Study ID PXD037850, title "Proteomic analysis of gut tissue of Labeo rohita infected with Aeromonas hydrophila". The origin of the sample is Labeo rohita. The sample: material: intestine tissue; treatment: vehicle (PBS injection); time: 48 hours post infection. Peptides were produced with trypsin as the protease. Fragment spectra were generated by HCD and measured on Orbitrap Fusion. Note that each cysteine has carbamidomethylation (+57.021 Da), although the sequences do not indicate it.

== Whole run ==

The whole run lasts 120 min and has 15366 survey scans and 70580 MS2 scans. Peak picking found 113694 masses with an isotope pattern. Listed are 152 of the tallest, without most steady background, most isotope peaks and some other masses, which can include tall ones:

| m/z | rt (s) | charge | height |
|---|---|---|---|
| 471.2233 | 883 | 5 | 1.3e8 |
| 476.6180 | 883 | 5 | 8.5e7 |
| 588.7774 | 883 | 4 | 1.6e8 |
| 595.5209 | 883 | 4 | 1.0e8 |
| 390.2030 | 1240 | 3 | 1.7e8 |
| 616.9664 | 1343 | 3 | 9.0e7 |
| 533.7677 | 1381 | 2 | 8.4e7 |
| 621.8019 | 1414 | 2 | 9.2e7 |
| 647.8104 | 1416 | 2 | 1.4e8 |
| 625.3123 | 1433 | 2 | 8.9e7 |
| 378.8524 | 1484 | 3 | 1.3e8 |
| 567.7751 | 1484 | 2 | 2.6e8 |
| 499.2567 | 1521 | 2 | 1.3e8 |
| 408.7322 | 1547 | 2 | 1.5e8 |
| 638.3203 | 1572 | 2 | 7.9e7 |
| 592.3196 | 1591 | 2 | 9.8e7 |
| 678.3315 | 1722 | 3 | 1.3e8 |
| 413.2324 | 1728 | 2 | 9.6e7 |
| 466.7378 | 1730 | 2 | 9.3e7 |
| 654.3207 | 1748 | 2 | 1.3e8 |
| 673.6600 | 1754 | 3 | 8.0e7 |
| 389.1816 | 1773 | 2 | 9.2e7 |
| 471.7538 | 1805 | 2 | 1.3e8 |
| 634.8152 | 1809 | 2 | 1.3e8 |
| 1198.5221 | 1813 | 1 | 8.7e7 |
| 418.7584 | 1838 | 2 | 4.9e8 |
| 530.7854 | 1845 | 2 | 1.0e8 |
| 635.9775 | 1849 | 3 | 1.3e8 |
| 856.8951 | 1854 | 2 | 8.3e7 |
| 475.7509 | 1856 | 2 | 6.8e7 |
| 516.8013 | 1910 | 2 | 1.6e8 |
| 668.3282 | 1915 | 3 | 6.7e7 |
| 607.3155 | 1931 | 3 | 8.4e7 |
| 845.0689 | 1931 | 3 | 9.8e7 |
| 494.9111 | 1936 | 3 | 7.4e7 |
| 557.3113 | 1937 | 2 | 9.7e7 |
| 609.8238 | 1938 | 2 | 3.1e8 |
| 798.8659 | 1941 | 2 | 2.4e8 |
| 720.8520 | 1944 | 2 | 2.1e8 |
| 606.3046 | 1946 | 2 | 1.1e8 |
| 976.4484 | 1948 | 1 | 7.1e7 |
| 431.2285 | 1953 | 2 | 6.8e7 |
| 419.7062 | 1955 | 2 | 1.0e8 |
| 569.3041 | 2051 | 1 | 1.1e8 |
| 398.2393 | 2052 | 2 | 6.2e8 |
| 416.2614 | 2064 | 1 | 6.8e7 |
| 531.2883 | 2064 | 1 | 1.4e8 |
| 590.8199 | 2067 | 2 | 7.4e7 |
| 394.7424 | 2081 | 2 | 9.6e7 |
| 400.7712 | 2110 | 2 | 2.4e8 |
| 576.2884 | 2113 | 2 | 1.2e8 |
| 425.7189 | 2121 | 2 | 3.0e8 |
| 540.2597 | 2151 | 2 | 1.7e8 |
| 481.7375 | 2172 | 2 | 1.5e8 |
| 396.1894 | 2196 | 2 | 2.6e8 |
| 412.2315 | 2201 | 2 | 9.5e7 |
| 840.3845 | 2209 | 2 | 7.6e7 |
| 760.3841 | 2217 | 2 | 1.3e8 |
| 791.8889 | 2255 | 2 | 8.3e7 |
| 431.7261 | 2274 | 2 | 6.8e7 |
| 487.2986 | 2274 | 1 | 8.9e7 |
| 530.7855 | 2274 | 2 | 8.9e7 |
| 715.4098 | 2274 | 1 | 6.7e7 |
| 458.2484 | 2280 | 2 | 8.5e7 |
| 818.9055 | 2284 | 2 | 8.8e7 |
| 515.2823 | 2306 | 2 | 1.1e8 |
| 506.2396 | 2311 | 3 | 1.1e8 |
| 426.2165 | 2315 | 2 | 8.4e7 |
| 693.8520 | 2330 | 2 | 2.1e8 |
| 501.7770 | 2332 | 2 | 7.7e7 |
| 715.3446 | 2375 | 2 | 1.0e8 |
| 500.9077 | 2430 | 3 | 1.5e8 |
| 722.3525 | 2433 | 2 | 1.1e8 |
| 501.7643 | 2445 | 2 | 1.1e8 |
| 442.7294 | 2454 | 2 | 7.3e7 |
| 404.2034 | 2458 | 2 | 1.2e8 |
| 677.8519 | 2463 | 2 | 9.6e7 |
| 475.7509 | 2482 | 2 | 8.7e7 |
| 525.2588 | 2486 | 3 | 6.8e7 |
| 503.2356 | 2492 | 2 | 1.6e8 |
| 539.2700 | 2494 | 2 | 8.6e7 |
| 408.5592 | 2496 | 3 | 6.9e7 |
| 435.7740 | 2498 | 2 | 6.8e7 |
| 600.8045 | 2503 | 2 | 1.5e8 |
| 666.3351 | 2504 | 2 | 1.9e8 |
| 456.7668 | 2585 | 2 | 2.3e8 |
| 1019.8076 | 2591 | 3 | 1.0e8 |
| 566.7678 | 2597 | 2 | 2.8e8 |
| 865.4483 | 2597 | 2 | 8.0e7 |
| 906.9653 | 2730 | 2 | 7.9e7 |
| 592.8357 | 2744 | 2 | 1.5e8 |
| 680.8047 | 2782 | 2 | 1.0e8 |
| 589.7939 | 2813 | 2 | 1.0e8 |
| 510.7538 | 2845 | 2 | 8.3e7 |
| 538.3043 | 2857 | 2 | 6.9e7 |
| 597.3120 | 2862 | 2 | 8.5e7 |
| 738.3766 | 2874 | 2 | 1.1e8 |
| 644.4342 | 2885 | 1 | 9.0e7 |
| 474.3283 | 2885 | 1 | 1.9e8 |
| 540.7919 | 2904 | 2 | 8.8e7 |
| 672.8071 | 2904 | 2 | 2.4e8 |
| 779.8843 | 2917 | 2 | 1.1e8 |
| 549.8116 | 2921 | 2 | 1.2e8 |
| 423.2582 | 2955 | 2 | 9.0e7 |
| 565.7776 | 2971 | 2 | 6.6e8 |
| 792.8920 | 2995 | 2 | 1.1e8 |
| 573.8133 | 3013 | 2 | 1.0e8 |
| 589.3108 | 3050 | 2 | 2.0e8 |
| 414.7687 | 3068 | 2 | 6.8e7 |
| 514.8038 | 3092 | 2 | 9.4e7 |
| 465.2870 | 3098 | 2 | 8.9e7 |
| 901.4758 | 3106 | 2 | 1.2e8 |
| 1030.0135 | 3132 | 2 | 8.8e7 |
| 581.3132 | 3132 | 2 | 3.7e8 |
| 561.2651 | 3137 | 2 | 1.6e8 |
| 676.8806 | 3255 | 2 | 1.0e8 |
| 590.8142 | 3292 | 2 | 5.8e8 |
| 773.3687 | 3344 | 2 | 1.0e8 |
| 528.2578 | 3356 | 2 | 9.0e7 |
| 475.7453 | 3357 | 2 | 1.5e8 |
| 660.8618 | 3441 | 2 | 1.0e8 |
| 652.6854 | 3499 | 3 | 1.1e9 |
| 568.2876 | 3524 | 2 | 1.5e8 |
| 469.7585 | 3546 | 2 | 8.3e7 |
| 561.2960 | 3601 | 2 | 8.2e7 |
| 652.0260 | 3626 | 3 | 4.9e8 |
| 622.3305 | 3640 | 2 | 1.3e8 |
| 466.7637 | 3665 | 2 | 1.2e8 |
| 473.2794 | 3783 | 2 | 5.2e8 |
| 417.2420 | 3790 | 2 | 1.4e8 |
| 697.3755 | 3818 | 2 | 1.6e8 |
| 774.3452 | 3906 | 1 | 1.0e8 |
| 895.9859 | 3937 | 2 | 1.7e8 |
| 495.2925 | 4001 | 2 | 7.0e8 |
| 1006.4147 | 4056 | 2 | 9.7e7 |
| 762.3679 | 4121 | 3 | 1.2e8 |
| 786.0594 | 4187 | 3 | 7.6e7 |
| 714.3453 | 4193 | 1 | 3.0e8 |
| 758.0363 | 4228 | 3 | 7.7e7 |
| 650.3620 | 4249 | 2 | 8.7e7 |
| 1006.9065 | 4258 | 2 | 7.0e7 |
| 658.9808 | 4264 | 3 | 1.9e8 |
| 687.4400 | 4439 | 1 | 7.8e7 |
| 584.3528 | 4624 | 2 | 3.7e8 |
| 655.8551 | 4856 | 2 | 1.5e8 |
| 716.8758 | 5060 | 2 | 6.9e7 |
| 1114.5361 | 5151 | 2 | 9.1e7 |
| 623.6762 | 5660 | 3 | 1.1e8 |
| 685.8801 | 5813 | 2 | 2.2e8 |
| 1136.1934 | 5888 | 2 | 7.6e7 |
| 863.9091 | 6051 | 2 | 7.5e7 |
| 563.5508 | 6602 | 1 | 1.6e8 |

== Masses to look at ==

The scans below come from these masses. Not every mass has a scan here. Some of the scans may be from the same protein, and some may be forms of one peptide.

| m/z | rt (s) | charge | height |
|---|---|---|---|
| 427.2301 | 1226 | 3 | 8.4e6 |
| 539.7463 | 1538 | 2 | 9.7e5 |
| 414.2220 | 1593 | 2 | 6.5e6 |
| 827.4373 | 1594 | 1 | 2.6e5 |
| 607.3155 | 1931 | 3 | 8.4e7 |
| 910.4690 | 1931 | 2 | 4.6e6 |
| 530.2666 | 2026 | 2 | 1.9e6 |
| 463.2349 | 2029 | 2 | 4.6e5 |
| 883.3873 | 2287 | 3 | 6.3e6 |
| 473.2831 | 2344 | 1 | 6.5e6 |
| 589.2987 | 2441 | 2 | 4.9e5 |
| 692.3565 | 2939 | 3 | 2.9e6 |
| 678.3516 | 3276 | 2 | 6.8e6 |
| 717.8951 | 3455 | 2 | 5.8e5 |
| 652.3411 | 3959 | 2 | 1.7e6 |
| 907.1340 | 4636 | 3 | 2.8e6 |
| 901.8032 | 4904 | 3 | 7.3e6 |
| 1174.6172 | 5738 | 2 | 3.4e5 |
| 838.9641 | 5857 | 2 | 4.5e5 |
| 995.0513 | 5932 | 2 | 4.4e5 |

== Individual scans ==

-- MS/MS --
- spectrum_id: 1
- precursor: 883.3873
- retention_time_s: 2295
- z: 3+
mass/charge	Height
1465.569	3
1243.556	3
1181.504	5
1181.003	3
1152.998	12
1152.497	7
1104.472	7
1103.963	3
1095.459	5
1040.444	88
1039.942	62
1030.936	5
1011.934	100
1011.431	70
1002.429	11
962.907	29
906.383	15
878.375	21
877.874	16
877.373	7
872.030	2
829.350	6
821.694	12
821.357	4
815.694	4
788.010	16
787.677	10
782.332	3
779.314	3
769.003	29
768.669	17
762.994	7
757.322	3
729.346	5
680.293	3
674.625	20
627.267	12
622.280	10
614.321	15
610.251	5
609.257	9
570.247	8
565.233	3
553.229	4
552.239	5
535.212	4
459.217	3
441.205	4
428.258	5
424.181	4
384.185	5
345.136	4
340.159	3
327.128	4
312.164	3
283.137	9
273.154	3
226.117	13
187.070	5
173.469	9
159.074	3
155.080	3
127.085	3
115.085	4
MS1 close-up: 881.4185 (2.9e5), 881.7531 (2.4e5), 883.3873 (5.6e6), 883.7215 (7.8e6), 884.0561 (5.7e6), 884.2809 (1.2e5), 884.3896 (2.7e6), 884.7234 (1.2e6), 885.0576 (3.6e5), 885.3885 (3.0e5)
Leading candidate: GETGPQGPP[Oxidation]GPP[Oxidation]GEDGERGDDGEVGPR
Est. probability: 0.70
Matched peaks: 428.258 [y(4)] | 614.321 [y(6)] | 729.346 [y(7)] | 1243.556 [y(12)] | 622.280 [y(12)++] | 829.350 [y(16)++] | 877.874 [y(17)++] | 906.383 [y(18)++] | 962.907 [y(19)++] | 1011.431 [y(20)++] | 1039.942 [y(21)++] | 1103.963 [y(22)++] | 1152.497 [y(23)++] | 1181.003 [y(24)++] | 787.677 [y(24)+++] | 821.357 [y(25)+++] | 187.070 [b(2)] | 345.136 [b(4)] | 570.247 [b(6)] | 627.267 [b(7)] | 312.164 [y(3)-NH3] | 1002.429 [y(20)-H2O++] | 1030.936 [y(21)-H2O++] | 1095.459 [y(22)-NH3++] | 327.128 [b(4)-H2O] | 424.181 [b(5)-H2O] | 552.239 [b(6)-H2O] | 609.257 [b(7)-H2O] | 159.074 [a(2)] | 877.373 [p-H2O+++] | 127.085 [internal GP-CO] | 155.080 [internal GP] | 226.117 [internal PQ] | 283.137 [internal GPQ] | 340.159 [internal GPQG] | 384.185 [internal TGPQ] | 788.010 [y(24)+++ isotope] | 821.694 [y(25)+++ isotope] | 878.375 [y(17)++ isotope] | 1011.934 [y(20)++ isotope] | 1040.444 [y(21)++ isotope] | 1104.472 [y(22)++ isotope] | 1152.998 [y(23)++ isotope] | 1181.504 [y(24)++ isotope]

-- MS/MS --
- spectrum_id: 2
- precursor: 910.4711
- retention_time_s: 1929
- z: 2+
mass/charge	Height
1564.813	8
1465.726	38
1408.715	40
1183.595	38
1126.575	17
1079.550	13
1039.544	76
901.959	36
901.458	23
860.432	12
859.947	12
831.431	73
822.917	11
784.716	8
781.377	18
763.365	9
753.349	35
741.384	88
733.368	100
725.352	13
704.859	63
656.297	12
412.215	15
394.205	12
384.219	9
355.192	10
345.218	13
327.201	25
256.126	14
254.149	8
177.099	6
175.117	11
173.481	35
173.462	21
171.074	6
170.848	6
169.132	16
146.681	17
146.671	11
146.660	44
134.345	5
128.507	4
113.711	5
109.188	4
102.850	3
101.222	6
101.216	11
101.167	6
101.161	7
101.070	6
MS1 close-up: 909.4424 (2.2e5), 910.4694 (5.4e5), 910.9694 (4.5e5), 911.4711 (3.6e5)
Leading candidate: TGPVGPQGSP[Oxidation]GKP[Oxidation]GPEGLR
Est. probability: 0.70
Matched peaks: 175.117 [y(1)] | 345.218 [y(3)] | 741.384 [y(7)] | 1039.544 [y(10)] | 1126.575 [y(11)] | 1183.595 [y(12)] | 1408.715 [y(14)] | 704.859 [y(14)++] | 1465.726 [y(15)] | 733.368 [y(15)++] | 1564.813 [y(16)] | 831.431 [y(17)++] | 859.947 [y(18)++] | 256.126 [b(3)] | 355.192 [b(4)] | 412.215 [b(5)] | 781.377 [b(9)] | 1079.550 [b(12)] | 822.917 [y(17)-NH3++] | 394.205 [b(5)-H2O] | 763.365 [b(9)-H2O] | 327.201 [a(4)] | 384.219 [a(5)] | 901.458 [p-H2O++] | 901.959 [p-NH3++] | 171.074 [internal P[Oxidation]G] | 254.149 [internal GPV] | 101.070 [imm. Q]

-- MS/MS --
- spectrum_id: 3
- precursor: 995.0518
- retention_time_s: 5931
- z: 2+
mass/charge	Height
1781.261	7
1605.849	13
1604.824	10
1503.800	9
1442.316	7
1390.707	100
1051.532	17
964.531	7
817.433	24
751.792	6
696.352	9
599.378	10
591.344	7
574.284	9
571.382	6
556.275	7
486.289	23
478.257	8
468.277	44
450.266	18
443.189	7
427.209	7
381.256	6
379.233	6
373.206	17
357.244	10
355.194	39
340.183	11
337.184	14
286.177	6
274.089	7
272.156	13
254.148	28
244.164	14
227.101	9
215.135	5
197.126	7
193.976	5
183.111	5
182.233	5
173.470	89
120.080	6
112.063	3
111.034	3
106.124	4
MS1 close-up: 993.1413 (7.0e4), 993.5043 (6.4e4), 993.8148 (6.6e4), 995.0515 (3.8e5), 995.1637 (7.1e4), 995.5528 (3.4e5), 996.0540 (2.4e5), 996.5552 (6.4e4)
Leading candidate: ISAITLPEISFPEISFPK
Est. probability: 0.95
Matched peaks: 244.164 [y(2)] | 478.257 [y(4)] | 591.344 [y(5)] | 817.433 [y(7)] | 1051.532 [y(9)] | 1390.707 [y(12)] | 1503.800 [y(13)] | 1604.824 [y(14)] | 272.156 [b(3)] | 486.289 [b(5)] | 599.378 [b(6)] | 183.111 [b(2)-H2O] | 254.148 [b(3)-H2O] | 468.277 [b(5)-H2O] | 197.126 [internal IT-H2O] | 215.135 [internal IT] | 227.101 [internal PE] | 340.183 [internal LPE] | 373.206 [internal SAIT] | 574.284 [internal PEISF] | 120.080 [imm. F]

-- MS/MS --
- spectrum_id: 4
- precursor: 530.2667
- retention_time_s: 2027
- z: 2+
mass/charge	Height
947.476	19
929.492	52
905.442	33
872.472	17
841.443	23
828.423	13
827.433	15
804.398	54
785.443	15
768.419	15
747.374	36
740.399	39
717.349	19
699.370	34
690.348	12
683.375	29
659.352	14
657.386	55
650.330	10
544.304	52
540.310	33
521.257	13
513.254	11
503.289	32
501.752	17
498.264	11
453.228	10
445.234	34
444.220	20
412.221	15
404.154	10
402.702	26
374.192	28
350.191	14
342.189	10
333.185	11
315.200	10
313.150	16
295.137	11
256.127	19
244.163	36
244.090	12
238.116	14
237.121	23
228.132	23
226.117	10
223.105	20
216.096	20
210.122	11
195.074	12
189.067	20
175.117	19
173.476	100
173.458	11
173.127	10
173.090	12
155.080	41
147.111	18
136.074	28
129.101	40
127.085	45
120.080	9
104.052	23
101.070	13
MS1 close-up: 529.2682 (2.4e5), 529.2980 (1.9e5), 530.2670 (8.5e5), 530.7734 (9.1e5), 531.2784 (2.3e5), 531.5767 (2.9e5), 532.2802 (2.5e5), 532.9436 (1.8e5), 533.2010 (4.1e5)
Leading candidate: GPTGPM[Oxidation]GLTGR
Est. probability: 0.95
Matched peaks: 175.117 [y(1)] | 333.185 [y(3)] | 503.289 [y(5)] | 650.330 [y(6)] | 747.374 [y(7)] | 374.192 [y(7)++] | 804.398 [y(8)] | 402.702 [y(8)++] | 905.442 [y(9)] | 453.228 [y(9)++] | 501.752 [y(10)++] | 155.080 [b(2)] | 256.127 [b(3)] | 313.150 [b(4)] | 683.375 [y(7)-CH4SO] | 740.399 [y(8)-CH4SO] | 841.443 [y(9)-CH4SO] | 444.220 [y(9)-H2O++] | 238.116 [b(3)-H2O] | 295.137 [b(4)-H2O] | 127.085 [a(2)] | 228.132 [a(3)] | 498.264 [p-CH4SO++] | 521.257 [p-H2O++] | 104.052 [imm. M]

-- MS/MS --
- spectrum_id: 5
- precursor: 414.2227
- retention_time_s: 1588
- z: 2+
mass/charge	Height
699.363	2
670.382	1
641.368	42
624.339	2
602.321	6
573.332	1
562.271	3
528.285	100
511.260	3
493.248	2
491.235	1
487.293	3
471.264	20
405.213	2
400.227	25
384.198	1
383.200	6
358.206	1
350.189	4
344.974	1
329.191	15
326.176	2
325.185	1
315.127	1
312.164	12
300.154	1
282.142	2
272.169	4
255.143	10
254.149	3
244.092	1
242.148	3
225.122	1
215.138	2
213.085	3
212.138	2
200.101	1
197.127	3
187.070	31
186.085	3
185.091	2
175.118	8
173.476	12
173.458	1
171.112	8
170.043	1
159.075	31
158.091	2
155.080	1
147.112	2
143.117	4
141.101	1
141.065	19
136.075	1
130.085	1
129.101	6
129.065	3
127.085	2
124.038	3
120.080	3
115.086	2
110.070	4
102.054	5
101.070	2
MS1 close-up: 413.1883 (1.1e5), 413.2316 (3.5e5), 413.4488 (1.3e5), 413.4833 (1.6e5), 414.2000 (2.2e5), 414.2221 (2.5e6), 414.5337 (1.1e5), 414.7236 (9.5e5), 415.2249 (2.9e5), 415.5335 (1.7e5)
Leading candidate: GELGAAGPR
Est. probability: 0.99
Matched peaks: 175.118 [y(1)] | 272.169 [y(2)] | 329.191 [y(3)] | 400.227 [y(4)] | 471.264 [y(5)] | 528.285 [y(6)] | 641.368 [y(7)] | 187.070 [b(2)] | 300.154 [b(3)] | 158.091 [y(1)-NH3] | 255.143 [y(2)-NH3] | 312.164 [y(3)-NH3] | 383.200 [y(4)-NH3] | 511.260 [y(6)-NH3] | 624.339 [y(7)-NH3] | 282.142 [b(3)-H2O] | 159.075 [a(2)] | 405.213 [p-H2O++] | 101.070 [internal GA-CO] | 127.085 [internal GP-CO] | 129.065 [internal GA] | 143.117 [internal LG-CO] | 155.080 [internal GP] | 171.112 [internal LG] | 200.101 [internal GAA] | 242.148 [internal LGA] | 102.054 [imm. E]

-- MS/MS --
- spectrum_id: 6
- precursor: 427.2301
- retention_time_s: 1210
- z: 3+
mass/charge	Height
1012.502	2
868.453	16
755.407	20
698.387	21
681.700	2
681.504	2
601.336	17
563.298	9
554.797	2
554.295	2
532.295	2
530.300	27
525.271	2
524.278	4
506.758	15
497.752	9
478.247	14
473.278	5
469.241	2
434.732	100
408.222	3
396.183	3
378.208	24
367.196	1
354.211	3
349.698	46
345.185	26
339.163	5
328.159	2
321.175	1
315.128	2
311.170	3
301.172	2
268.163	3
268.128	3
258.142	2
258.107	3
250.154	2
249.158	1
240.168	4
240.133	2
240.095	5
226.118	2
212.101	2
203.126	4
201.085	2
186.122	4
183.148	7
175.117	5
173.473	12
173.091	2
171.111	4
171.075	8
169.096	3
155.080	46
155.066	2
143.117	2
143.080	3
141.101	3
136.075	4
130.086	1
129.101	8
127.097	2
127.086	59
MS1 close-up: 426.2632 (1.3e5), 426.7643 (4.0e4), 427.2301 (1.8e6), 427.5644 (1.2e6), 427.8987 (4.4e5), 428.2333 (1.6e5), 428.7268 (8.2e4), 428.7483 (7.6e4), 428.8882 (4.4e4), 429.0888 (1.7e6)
Leading candidate: GPLGSP[Oxidation]GPAGKP[Oxidation]GR
Est. probability: 0.75
Matched peaks: 175.117 [y(1)] | 345.185 [y(3)] | 473.278 [y(4)] | 530.300 [y(5)] | 601.336 [y(6)] | 301.172 [y(6)++] | 698.387 [y(7)] | 349.698 [y(7)++] | 755.407 [y(8)] | 378.208 [y(8)++] | 868.453 [y(9)] | 434.732 [y(9)++] | 478.247 [y(10)++] | 1012.502 [y(11)] | 506.758 [y(11)++] | 563.298 [y(12)++] | 408.222 [y(13)+++] | 155.080 [b(2)] | 268.163 [b(3)] | 328.159 [y(3)-NH3] | 469.241 [y(10)-H2O++] | 497.752 [y(11)-H2O++] | 554.295 [y(12)-H2O++] | 250.154 [b(3)-H2O] | 127.086 [a(2)] | 240.168 [a(3)] | 141.101 [internal PA-CO] | 143.080 [internal P[Oxidation]G-CO] | 143.117 [internal LG-CO] | 169.096 [internal PA] | 171.075 [internal P[Oxidation]G] | 171.111 [internal LG] | 173.091 [internal SP[Oxidation]-CO] | 186.122 [internal GK] | 201.085 [internal SP[Oxidation]] | 226.118 [internal GPA] | 240.095 [internal GSP[Oxidation]-H2O] | 240.133 [internal LGS-H2O] | 258.107 [internal GSP[Oxidation]] | 258.142 [internal LGS] | 268.128 [internal P[Oxidation]GP] | 315.128 [internal GSP[Oxidation]G] | 339.163 [internal P[Oxidation]GPA] | 354.211 [internal PAGK] | 396.183 [internal P[Oxidation]GPAG] | 524.278 [internal P[Oxidation]GPAGK] | 554.797 [y(12)-H2O++ isotope]

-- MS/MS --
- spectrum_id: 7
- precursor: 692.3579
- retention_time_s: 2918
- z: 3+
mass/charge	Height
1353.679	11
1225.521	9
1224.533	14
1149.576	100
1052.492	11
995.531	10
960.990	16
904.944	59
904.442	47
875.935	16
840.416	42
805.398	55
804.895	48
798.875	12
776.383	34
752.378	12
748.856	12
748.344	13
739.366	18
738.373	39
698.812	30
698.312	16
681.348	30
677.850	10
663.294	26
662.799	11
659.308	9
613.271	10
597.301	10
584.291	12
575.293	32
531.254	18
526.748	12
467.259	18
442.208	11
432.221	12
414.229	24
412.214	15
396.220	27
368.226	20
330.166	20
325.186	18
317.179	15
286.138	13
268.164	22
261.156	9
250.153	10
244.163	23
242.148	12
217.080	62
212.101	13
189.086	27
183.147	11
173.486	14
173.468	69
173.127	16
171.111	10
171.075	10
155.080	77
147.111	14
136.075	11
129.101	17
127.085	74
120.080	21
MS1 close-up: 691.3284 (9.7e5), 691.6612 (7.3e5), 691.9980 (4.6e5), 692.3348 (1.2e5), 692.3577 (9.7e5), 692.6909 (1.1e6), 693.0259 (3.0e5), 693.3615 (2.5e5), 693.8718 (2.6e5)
Leading candidate: GPLGAAGPTGFP[Oxidation]GP[Oxidation]KGPP[Oxidation]GPP[Oxidation]GK
Est. probability: 0.75
Matched peaks: 147.111 [y(1)] | 317.179 [y(3)] | 414.229 [y(4)] | 584.291 [y(6)] | 681.348 [y(7)] | 738.373 [y(8)] | 1149.576 [y(12)] | 575.293 [y(12)++] | 1353.679 [y(14)] | 776.383 [y(16)++] | 804.895 [y(17)++] | 840.416 [y(18)++] | 875.935 [y(19)++] | 904.442 [y(20)++] | 960.990 [y(21)++] | 155.080 [b(2)] | 268.164 [b(3)] | 325.186 [b(4)] | 396.220 [b(5)] | 467.259 [b(6)] | 129.101 [y(1)-H2O] | 250.153 [b(3)-H2O] | 127.085 [a(2)] | 368.226 [a(5)] | 171.075 [internal P[Oxidation]G] | 171.111 [internal LG] | 242.148 [internal P[Oxidation]K] | 412.214 [internal P[Oxidation]GP[Oxidation]K] | 120.080 [imm. F] | 805.398 [y(17)++ isotope] | 904.944 [y(20)++ isotope]

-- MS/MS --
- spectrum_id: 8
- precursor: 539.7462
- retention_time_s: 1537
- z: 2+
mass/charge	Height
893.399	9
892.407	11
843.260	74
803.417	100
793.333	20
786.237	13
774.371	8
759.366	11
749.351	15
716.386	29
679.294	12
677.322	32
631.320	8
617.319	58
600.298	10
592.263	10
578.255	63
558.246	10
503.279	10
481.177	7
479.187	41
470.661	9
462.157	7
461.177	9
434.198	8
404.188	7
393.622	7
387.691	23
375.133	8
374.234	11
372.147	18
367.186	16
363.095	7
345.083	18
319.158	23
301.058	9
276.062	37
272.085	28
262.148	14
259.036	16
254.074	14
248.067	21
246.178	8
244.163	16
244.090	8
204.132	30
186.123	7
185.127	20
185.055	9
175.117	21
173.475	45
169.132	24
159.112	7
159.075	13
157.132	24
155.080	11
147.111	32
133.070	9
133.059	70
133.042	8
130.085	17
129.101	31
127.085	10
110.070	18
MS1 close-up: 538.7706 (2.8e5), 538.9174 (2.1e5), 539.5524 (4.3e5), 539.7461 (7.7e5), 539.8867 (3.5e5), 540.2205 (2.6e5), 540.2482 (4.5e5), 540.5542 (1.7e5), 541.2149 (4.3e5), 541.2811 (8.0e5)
Leading candidate: DCSVNEQVK
Est. probability: 0.99
Matched peaks: 147.111 [y(1)] | 246.178 [y(2)] | 374.234 [y(3)] | 503.279 [y(4)] | 617.319 [y(5)] | 716.386 [y(6)] | 803.417 [y(7)] | 276.062 [b(2)] | 363.095 [b(3)] | 462.157 [b(4)] | 129.101 [y(1)-H2O] | 130.085 [y(1)-NH3] | 600.298 [y(5)-NH3] | 345.083 [b(3)-H2O] | 248.067 [a(2)] | 372.147 [internal NEQ] | 461.177 [internal CSVN] | 133.042 [imm. C(cam)]

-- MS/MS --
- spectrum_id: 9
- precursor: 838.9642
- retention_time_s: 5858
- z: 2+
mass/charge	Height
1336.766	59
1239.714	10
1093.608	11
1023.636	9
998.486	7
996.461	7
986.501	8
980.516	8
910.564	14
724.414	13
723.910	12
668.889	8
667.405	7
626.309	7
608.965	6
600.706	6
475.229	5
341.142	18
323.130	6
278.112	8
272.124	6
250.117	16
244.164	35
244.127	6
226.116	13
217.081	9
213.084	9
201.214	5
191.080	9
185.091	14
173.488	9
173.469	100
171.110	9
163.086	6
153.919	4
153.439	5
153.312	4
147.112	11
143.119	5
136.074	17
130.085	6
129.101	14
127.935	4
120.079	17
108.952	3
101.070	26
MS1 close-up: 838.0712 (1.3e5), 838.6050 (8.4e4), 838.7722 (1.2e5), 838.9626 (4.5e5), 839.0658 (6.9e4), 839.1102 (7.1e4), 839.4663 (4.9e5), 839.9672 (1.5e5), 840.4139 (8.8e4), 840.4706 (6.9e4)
Leading candidate: DPQPSELAQLVAALPK
Est. probability: 0.90
Matched peaks: 147.112 [y(1)] | 244.164 [y(2)] | 910.564 [y(9)] | 1023.636 [y(10)] | 1239.714 [y(12)] | 1336.766 [y(13)] | 668.889 [y(13)++] | 213.084 [b(2)] | 341.142 [b(3)] | 129.101 [y(1)-H2O] | 130.085 [y(1)-NH3] | 723.910 [y(14)-H2O++] | 724.414 [y(14)-NH3++] | 323.130 [b(3)-H2O] | 185.091 [a(2)] | 626.309 [internal PSELAQ] | 101.070 [imm. Q]

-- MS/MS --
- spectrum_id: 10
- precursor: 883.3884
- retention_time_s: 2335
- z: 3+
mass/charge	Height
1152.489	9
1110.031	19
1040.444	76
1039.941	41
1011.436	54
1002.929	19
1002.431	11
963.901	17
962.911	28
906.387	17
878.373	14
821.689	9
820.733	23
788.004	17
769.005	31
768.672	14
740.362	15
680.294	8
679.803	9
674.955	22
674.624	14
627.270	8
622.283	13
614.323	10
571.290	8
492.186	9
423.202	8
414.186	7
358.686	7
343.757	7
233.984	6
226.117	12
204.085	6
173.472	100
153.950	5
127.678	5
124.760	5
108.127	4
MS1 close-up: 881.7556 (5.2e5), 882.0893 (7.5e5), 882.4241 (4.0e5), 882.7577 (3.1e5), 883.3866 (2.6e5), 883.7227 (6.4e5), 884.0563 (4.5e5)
Leading candidate: GETGPQGPP[Oxidation]GPP[Oxidation]GEDGERGDDGEVGPR
Est. probability: 0.35
Matched peaks: 614.323 [y(6)] | 622.283 [y(12)++] | 906.387 [y(18)++] | 962.911 [y(19)++] | 1011.436 [y(20)++] | 1039.941 [y(21)++] | 627.270 [b(7)] | 1002.431 [y(20)-H2O++] | 1002.929 [y(20)-NH3++] | 1040.444 [y(21)++ isotope]

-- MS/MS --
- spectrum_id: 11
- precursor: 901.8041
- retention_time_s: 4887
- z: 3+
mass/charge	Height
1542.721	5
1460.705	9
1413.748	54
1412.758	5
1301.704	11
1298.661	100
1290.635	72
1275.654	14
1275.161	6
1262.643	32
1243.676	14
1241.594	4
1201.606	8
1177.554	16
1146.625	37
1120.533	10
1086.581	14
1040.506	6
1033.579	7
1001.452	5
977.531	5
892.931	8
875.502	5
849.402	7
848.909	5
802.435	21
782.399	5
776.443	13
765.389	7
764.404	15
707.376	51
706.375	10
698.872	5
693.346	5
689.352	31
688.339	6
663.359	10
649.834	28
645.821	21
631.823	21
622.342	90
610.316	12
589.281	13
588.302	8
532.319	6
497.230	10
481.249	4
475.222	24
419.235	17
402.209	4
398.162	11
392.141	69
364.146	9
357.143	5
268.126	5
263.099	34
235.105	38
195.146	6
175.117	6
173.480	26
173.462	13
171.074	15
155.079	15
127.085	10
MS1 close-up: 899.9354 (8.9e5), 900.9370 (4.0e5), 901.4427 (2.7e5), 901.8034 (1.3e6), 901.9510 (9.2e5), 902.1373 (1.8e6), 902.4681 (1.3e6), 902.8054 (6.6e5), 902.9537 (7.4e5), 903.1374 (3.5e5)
Leading candidate: GPP[Oxidation]GRP[Oxidation]GLP[Oxidation]GADGLP[Oxidation]GPP[Oxidation]GTVLMLPFR
Est. probability: 0.70
Matched peaks: 175.117 [y(1)] | 419.235 [y(3)] | 532.319 [y(4)] | 663.359 [y(5)] | 776.443 [y(6)] | 875.502 [y(7)] | 1033.579 [y(9)] | 1146.625 [y(10)] | 1243.676 [y(11)] | 622.342 [y(11)++] | 1413.748 [y(13)] | 707.376 [y(13)++] | 1275.161 [y(25)++] | 155.079 [b(2)] | 268.126 [b(3)] | 481.249 [b(5)] | 764.404 [b(8)] | 1120.533 [b(12)] | 1177.554 [b(13)] | 589.281 [b(13)++] | 1290.635 [b(14)] | 645.821 [b(14)++] | 1460.705 [b(16)] | 402.209 [y(3)-NH3] | 698.872 [y(13)-NH3++] | 693.346 [b(15)-H2O++] | 127.085 [a(2)] | 1262.643 [a(14)] | 171.074 [internal P[Oxidation]G] | 1275.654 [y(25)++ isotope]

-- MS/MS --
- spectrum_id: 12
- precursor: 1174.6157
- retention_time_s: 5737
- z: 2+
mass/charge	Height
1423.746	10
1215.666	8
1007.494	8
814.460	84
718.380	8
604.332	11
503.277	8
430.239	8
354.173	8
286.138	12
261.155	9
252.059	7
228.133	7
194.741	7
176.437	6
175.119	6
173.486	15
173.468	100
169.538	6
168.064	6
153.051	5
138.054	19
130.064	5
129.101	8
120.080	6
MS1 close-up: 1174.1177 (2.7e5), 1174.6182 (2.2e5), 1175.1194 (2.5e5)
Leading candidate: DGLATSGTTSLESSLIPLTLENK with an M+1 precursor
Est. probability: 0.60
Matched peaks: 261.155 [y(2)] | 503.277 [y(4)] | 604.332 [y(5)] | 814.460 [y(7)] | 286.138 [b(3)] | 129.101 [y(1)-H2O]

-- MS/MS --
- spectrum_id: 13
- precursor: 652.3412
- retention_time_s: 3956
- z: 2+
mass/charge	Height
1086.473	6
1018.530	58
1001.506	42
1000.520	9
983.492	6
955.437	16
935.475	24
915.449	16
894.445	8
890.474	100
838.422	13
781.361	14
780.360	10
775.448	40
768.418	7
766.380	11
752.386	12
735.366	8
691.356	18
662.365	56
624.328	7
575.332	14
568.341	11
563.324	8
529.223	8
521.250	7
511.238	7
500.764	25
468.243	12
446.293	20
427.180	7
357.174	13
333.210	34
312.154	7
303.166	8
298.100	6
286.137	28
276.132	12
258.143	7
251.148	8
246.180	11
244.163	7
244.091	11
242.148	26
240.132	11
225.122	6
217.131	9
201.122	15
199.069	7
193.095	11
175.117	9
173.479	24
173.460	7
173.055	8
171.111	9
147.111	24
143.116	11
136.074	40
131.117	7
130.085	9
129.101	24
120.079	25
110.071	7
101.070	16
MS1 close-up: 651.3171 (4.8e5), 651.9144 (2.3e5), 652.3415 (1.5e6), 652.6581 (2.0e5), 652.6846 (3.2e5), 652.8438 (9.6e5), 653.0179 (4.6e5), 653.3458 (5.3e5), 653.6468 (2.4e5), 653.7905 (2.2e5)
Leading candidate: GDIQDLSELSVK
Est. probability: 0.99
Matched peaks: 147.111 [y(1)] | 246.180 [y(2)] | 333.210 [y(3)] | 446.293 [y(4)] | 575.332 [y(5)] | 662.365 [y(6)] | 775.448 [y(7)] | 890.474 [y(8)] | 1018.530 [y(9)] | 173.055 [b(2)] | 286.137 [b(3)] | 529.223 [b(5)] | 129.101 [y(1)-H2O] | 130.085 [y(1)-NH3] | 1000.520 [y(9)-H2O] | 1001.506 [y(9)-NH3] | 500.764 [y(9)-H2O++] | 258.143 [a(3)] | 201.122 [internal LS] | 242.148 [internal IQ] | 244.091 [internal QD] | 357.174 [internal DIQ] | 101.070 [imm. Q]

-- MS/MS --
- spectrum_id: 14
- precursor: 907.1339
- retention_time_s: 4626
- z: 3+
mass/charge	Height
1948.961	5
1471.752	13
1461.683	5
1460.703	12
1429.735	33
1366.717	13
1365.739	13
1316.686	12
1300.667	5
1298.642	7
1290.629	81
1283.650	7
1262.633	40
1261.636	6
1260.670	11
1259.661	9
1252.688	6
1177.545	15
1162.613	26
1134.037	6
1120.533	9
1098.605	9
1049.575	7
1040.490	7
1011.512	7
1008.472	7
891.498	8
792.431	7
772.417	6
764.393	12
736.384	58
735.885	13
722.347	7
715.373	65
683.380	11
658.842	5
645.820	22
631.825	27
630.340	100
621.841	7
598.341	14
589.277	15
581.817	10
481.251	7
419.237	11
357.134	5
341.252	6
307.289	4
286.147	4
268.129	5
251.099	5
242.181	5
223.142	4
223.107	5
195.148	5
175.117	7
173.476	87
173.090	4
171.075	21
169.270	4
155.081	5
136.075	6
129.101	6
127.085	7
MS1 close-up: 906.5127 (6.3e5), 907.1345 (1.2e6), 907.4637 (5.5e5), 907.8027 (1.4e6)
Leading candidate: GPP[Oxidation]GRP[Oxidation]GLP[Oxidation]GADGLP[Oxidation]GPP[Oxidation]GTVLM[Oxidation]LPFR
Est. probability: 0.60
Runners-up: GP[Oxidation]PGRP[Oxidation]GLP[Oxidation]GADGLP[Oxidation]GPP[Oxidation]GTVLM[Oxidation]LPFR - 0.10
Matched peaks for the first candidate: 175.117 [y(1)] | 419.237 [y(3)] | 792.431 [y(6)] | 891.498 [y(7)] | 1049.575 [y(9)] | 1162.613 [y(10)] | 581.817 [y(10)++] | 1259.661 [y(11)] | 630.340 [y(11)++] | 1316.686 [y(12)] | 658.842 [y(12)++] | 1429.735 [y(13)] | 715.373 [y(13)++] | 155.081 [b(2)] | 268.129 [b(3)] | 481.251 [b(5)] | 764.393 [b(8)] | 1120.533 [b(12)] | 1177.545 [b(13)] | 589.277 [b(13)++] | 1290.629 [b(14)] | 645.820 [b(14)++] | 1460.703 [b(16)] | 598.341 [y(11)-CH4SO++] | 1252.688 [y(12)-CH4SO] | 1365.739 [y(13)-CH4SO] | 722.347 [b(16)-NH3++] | 127.085 [a(2)] | 1262.633 [a(14)] | 171.075 [internal P[Oxidation]G] | 357.134 [internal P[Oxidation]GAD] | 1260.670 [y(11) isotope]

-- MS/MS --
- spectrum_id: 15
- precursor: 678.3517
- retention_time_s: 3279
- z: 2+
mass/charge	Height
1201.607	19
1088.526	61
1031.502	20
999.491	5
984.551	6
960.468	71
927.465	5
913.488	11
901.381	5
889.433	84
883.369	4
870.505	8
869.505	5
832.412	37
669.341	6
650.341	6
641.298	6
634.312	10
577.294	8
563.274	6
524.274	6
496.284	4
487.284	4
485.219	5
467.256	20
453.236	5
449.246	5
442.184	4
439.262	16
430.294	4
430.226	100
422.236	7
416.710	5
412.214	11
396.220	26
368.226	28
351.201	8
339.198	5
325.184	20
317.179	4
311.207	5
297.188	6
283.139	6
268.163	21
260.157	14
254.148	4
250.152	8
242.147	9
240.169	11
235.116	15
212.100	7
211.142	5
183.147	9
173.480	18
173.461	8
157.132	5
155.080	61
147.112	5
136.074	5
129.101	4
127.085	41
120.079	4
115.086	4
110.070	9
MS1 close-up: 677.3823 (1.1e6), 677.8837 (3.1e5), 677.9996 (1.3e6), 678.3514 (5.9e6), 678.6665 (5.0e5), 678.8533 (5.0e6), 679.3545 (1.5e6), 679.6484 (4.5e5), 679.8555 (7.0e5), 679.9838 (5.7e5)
Leading candidate: GPLGAAGPTGFP[Oxidation]GP[Oxidation]K
Est. probability: 0.90
Matched peaks: 147.112 [y(1)] | 260.157 [y(2)] | 317.179 [y(3)] | 430.226 [y(4)] | 577.294 [y(5)] | 634.312 [y(6)] | 832.412 [y(8)] | 416.710 [y(8)++] | 889.433 [y(9)] | 960.468 [y(10)] | 1031.502 [y(11)] | 1088.526 [y(12)] | 1201.607 [y(13)] | 155.080 [b(2)] | 268.163 [b(3)] | 325.184 [b(4)] | 396.220 [b(5)] | 467.256 [b(6)] | 524.274 [b(7)] | 129.101 [y(1)-H2O] | 242.147 [y(2)-H2O] | 412.214 [y(4)-H2O] | 250.152 [b(3)-H2O] | 449.246 [b(6)-H2O] | 127.085 [a(2)] | 240.169 [a(3)] | 297.188 [a(4)] | 368.226 [a(5)] | 439.262 [a(6)] | 496.284 [a(7)] | 669.341 [p-H2O++] | 183.147 [internal PL-CO] | 211.142 [internal PL] | 339.198 [internal PLGA] | 120.079 [imm. F]

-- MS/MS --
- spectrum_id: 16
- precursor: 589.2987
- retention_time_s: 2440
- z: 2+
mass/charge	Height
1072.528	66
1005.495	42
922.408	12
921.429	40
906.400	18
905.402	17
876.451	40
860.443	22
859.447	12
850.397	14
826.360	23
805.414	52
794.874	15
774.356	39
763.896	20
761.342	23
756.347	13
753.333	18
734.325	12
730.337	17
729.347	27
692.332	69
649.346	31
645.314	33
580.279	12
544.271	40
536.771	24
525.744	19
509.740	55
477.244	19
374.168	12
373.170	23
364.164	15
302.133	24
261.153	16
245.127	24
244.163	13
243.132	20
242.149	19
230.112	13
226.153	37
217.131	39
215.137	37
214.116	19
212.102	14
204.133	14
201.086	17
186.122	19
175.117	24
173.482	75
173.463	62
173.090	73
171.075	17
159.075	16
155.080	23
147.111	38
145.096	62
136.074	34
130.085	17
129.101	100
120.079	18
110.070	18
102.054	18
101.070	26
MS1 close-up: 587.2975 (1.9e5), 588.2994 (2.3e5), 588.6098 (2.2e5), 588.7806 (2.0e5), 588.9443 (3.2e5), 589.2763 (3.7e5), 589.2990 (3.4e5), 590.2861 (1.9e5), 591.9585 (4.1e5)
Leading candidate: TAEAISQLGCK
Est. probability: 0.99
Matched peaks: 147.111 [y(1)] | 364.164 [y(3)] | 477.244 [y(4)] | 692.332 [y(6)] | 805.414 [y(7)] | 876.451 [y(8)] | 1005.495 [y(9)] | 173.090 [b(2)] | 302.133 [b(3)] | 373.170 [b(4)] | 129.101 [y(1)-H2O] | 130.085 [y(1)-NH3] | 155.080 [b(2)-H2O] | 145.096 [a(2)] | 101.070 [imm. Q] | 102.054 [imm. E]

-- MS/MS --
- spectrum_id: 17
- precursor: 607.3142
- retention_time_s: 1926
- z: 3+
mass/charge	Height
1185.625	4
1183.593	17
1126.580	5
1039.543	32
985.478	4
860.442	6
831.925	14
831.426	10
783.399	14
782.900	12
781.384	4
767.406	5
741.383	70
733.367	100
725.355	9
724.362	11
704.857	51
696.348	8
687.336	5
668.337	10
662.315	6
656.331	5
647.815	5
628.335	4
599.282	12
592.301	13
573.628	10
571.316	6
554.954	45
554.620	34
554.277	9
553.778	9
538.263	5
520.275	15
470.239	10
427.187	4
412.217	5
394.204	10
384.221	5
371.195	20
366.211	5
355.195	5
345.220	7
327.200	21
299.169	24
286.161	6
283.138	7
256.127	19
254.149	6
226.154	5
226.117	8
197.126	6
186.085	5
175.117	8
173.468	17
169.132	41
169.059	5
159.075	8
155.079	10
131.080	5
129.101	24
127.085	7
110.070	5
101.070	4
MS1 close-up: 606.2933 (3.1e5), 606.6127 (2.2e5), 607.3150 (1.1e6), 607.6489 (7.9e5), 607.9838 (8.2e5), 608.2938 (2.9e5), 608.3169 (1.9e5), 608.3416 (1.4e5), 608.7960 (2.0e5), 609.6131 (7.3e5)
Leading candidate: TGPVGPQGSP[Oxidation]GKP[Oxidation]GPEGLR
Est. probability: 0.75
Matched peaks: 175.117 [y(1)] | 345.220 [y(3)] | 571.316 [y(5)] | 286.161 [y(5)++] | 628.335 [y(6)] | 741.383 [y(7)] | 371.195 [y(7)++] | 1039.543 [y(10)] | 520.275 [y(10)++] | 1126.580 [y(11)] | 1183.593 [y(12)] | 592.301 [y(12)++] | 656.331 [y(13)++] | 704.857 [y(14)++] | 733.367 [y(15)++] | 782.900 [y(16)++] | 831.426 [y(17)++] | 554.620 [y(17)+++] | 573.628 [y(18)+++] | 159.075 [b(2)] | 256.127 [b(3)] | 355.195 [b(4)] | 412.217 [b(5)] | 781.384 [b(9)] | 724.362 [y(7)-NH3] | 647.815 [y(13)-NH3++] | 696.348 [y(14)-NH3++] | 394.204 [b(5)-H2O] | 131.080 [a(2)] | 327.200 [a(4)] | 384.221 [a(5)] | 127.085 [internal GP-CO] | 155.079 [internal GP] | 169.132 [internal PV-CO] | 186.085 [internal QG] | 197.126 [internal PV] | 226.117 [internal PQ] | 254.149 [internal GPV] | 283.138 [internal GPQ] | 299.169 [internal P[Oxidation]GK] | 101.070 [imm. Q] | 554.954 [y(17)+++ isotope] | 783.399 [y(16)++ isotope] | 831.925 [y(17)++ isotope]

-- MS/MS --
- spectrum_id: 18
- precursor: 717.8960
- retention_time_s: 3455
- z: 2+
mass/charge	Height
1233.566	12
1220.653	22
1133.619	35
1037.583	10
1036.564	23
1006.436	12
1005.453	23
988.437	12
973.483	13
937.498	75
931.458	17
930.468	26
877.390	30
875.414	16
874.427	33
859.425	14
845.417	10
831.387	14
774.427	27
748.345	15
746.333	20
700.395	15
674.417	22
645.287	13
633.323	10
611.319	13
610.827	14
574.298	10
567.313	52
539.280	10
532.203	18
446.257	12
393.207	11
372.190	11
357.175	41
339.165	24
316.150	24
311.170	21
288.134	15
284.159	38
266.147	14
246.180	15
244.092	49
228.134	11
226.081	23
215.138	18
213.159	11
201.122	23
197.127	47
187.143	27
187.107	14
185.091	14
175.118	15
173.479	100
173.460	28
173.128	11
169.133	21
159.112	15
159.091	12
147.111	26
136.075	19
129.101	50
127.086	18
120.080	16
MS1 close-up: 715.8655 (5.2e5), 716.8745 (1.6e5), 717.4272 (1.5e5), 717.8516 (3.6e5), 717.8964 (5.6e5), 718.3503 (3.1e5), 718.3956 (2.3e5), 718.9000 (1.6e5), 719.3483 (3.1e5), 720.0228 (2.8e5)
Leading candidate: ITSPVYNTDVVVK
Est. probability: 0.99
Matched peaks: 147.111 [y(1)] | 246.180 [y(2)] | 774.427 [y(7)] | 937.498 [y(8)] | 1036.564 [y(9)] | 1133.619 [y(10)] | 567.313 [y(10)++] | 1220.653 [y(11)] | 610.827 [y(11)++] | 215.138 [b(2)] | 129.101 [y(1)-H2O] | 197.127 [b(2)-H2O] | 284.159 [b(3)-H2O] | 859.425 [b(8)-NH3] | 187.143 [a(2)] | 316.150 [internal TDV] | 136.075 [imm. Y]

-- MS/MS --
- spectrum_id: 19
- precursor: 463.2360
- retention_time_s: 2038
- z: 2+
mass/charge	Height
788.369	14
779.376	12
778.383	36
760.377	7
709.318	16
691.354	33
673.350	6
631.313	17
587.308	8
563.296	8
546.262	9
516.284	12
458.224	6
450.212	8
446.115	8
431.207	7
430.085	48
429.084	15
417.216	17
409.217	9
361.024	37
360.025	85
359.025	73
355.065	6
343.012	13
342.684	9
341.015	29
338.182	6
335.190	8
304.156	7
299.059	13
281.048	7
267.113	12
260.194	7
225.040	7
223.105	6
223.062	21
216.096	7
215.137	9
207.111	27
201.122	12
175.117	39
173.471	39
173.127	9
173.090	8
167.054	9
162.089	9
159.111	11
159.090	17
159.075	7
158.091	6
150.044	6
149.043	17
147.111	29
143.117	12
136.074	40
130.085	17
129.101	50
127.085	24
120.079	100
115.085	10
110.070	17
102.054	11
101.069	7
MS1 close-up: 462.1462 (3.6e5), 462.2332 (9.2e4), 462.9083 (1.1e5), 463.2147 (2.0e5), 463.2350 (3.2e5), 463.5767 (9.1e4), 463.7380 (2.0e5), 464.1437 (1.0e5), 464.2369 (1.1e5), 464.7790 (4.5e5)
Leading candidate: FSGALDTSK
Est. probability: 0.95
Matched peaks: 147.111 [y(1)] | 335.190 [y(3)] | 450.212 [y(4)] | 563.296 [y(5)] | 691.354 [y(7)] | 778.383 [y(8)] | 129.101 [y(1)-H2O] | 130.085 [y(1)-NH3] | 546.262 [y(5)-NH3] | 673.350 [y(7)-H2O] | 760.377 [y(8)-H2O] | 207.111 [a(2)] | 216.096 [internal SGA] | 120.079 [imm. F]

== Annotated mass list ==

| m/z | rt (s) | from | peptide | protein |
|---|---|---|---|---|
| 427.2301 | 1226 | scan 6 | GPLGSP[Oxidation]GPAGKP[Oxidation]GR (uncertain) | Collagen alpha-1(V) chain (A0ABQ8LLN9), if the peptide is right |
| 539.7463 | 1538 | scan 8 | DCSVNEQVK | Glutamine amidotransferase-like class 1 domain-containing protein 3A, mitochondrial (A0ABQ8MCJ0) |
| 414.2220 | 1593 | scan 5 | GELGAAGPR | Collagen alpha-1(V) chain (A0ABQ8LLN9) |
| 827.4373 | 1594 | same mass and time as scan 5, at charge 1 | GELGAAGPR | Collagen alpha-1(V) chain (A0ABQ8LLN9) |
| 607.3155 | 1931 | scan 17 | TGPVGPQGSP[Oxidation]GKP[Oxidation]GPEGLR (uncertain) | Collagen alpha-1(V) chain (A0ABQ8LLN9), if the peptide is right |
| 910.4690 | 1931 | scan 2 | TGPVGPQGSP[Oxidation]GKP[Oxidation]GPEGLR (uncertain) | Collagen alpha-1(V) chain (A0ABQ8LLN9), if the peptide is right |
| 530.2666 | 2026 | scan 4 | GPTGPM[Oxidation]GLTGR | Collagen alpha-1(V) chain (A0ABQ8LLN9) |
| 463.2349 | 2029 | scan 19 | FSGALDTSK | Apolipoprotein B-100-like protein (A0A498LFK2) |
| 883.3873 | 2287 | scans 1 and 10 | GETGPQGPP[Oxidation]GPP[Oxidation]GEDGERGDDGEVGPR (uncertain) | Collagen alpha-1(V) chain (A0ABQ8LLN9), if the peptide is right |
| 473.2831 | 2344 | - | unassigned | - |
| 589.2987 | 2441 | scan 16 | TAEAISQLGCK | Glutamine amidotransferase-like class 1 domain-containing protein 3A, mitochondrial (A0ABQ8MCJ0) |
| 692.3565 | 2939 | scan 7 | GPLGAAGPTGFP[Oxidation]GP[Oxidation]KGPP[Oxidation]GPP[Oxidation]GK (uncertain) | Collagen alpha-1(V) chain (A0ABQ8LLN9), if the peptide is right |
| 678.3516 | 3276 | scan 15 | GPLGAAGPTGFP[Oxidation]GP[Oxidation]K | Collagen alpha-1(V) chain (A0ABQ8LLN9) |
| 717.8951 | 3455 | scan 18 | ITSPVYNTDVVVK | Apolipoprotein B-100-like protein (A0A498LFK2) |
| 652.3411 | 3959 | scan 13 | GDIQDLSELSVK | Glutamine amidotransferase-like class 1 domain-containing protein 3A, mitochondrial (A0ABQ8MCJ0) |
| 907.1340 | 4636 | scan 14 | GPP[Oxidation]GRP[Oxidation]GLP[Oxidation]GADGLP[Oxidation]GPP[Oxidation]GTVLM[Oxidation]LPFR (uncertain) | Collagen alpha-1(V) chain (A0ABQ8LLN9), if the peptide is right |
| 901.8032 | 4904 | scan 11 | GPP[Oxidation]GRP[Oxidation]GLP[Oxidation]GADGLP[Oxidation]GPP[Oxidation]GTVLMLPFR (uncertain) | Collagen alpha-1(V) chain (A0ABQ8LLN9), if the peptide is right |
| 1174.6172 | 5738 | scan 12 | DGLATSGTTSLESSLIPLTLENK with an M+1 precursor (uncertain) | Apolipoprotein B-100-like protein (A0A498LFK2), if the peptide is right |
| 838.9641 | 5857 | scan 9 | DPQPSELAQLVAALPK | Apolipoprotein B-100-like protein (A0A498LFK2) |
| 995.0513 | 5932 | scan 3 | ISAITLPEISFPEISFPK | Apolipoprotein B-100-like protein (A0A498LFK2) |

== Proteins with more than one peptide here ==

- Scans 3, 9, 18 and 19: 4 peptides of Apolipoprotein B-100-like protein (ROHU_027250, A0A498LFK2). These scans cover residues 529-544, 1590-1598, 2492-2509 and 3139-3151 of its 4091 residues. Scan 12 may belong here too.
- Scans 4, 5 and 15: 3 peptides of Collagen alpha-1(V) chain (H4Q32_019699, A0ABQ8LLN9). These scans cover residues 470-480, 753-761 and 873-887 of its 1677 residues. Scans 1, 2, 6, 7, 10, 11, 14 and 17 may belong here too.
- Scans 8, 13 and 16: 3 peptides of Glutamine amidotransferase-like class 1 domain-containing protein 3A, mitochondrial (H4Q32_008188, A0ABQ8MCJ0). These scans cover residues 74-85, 111-119 and 167-177 of its 224 residues.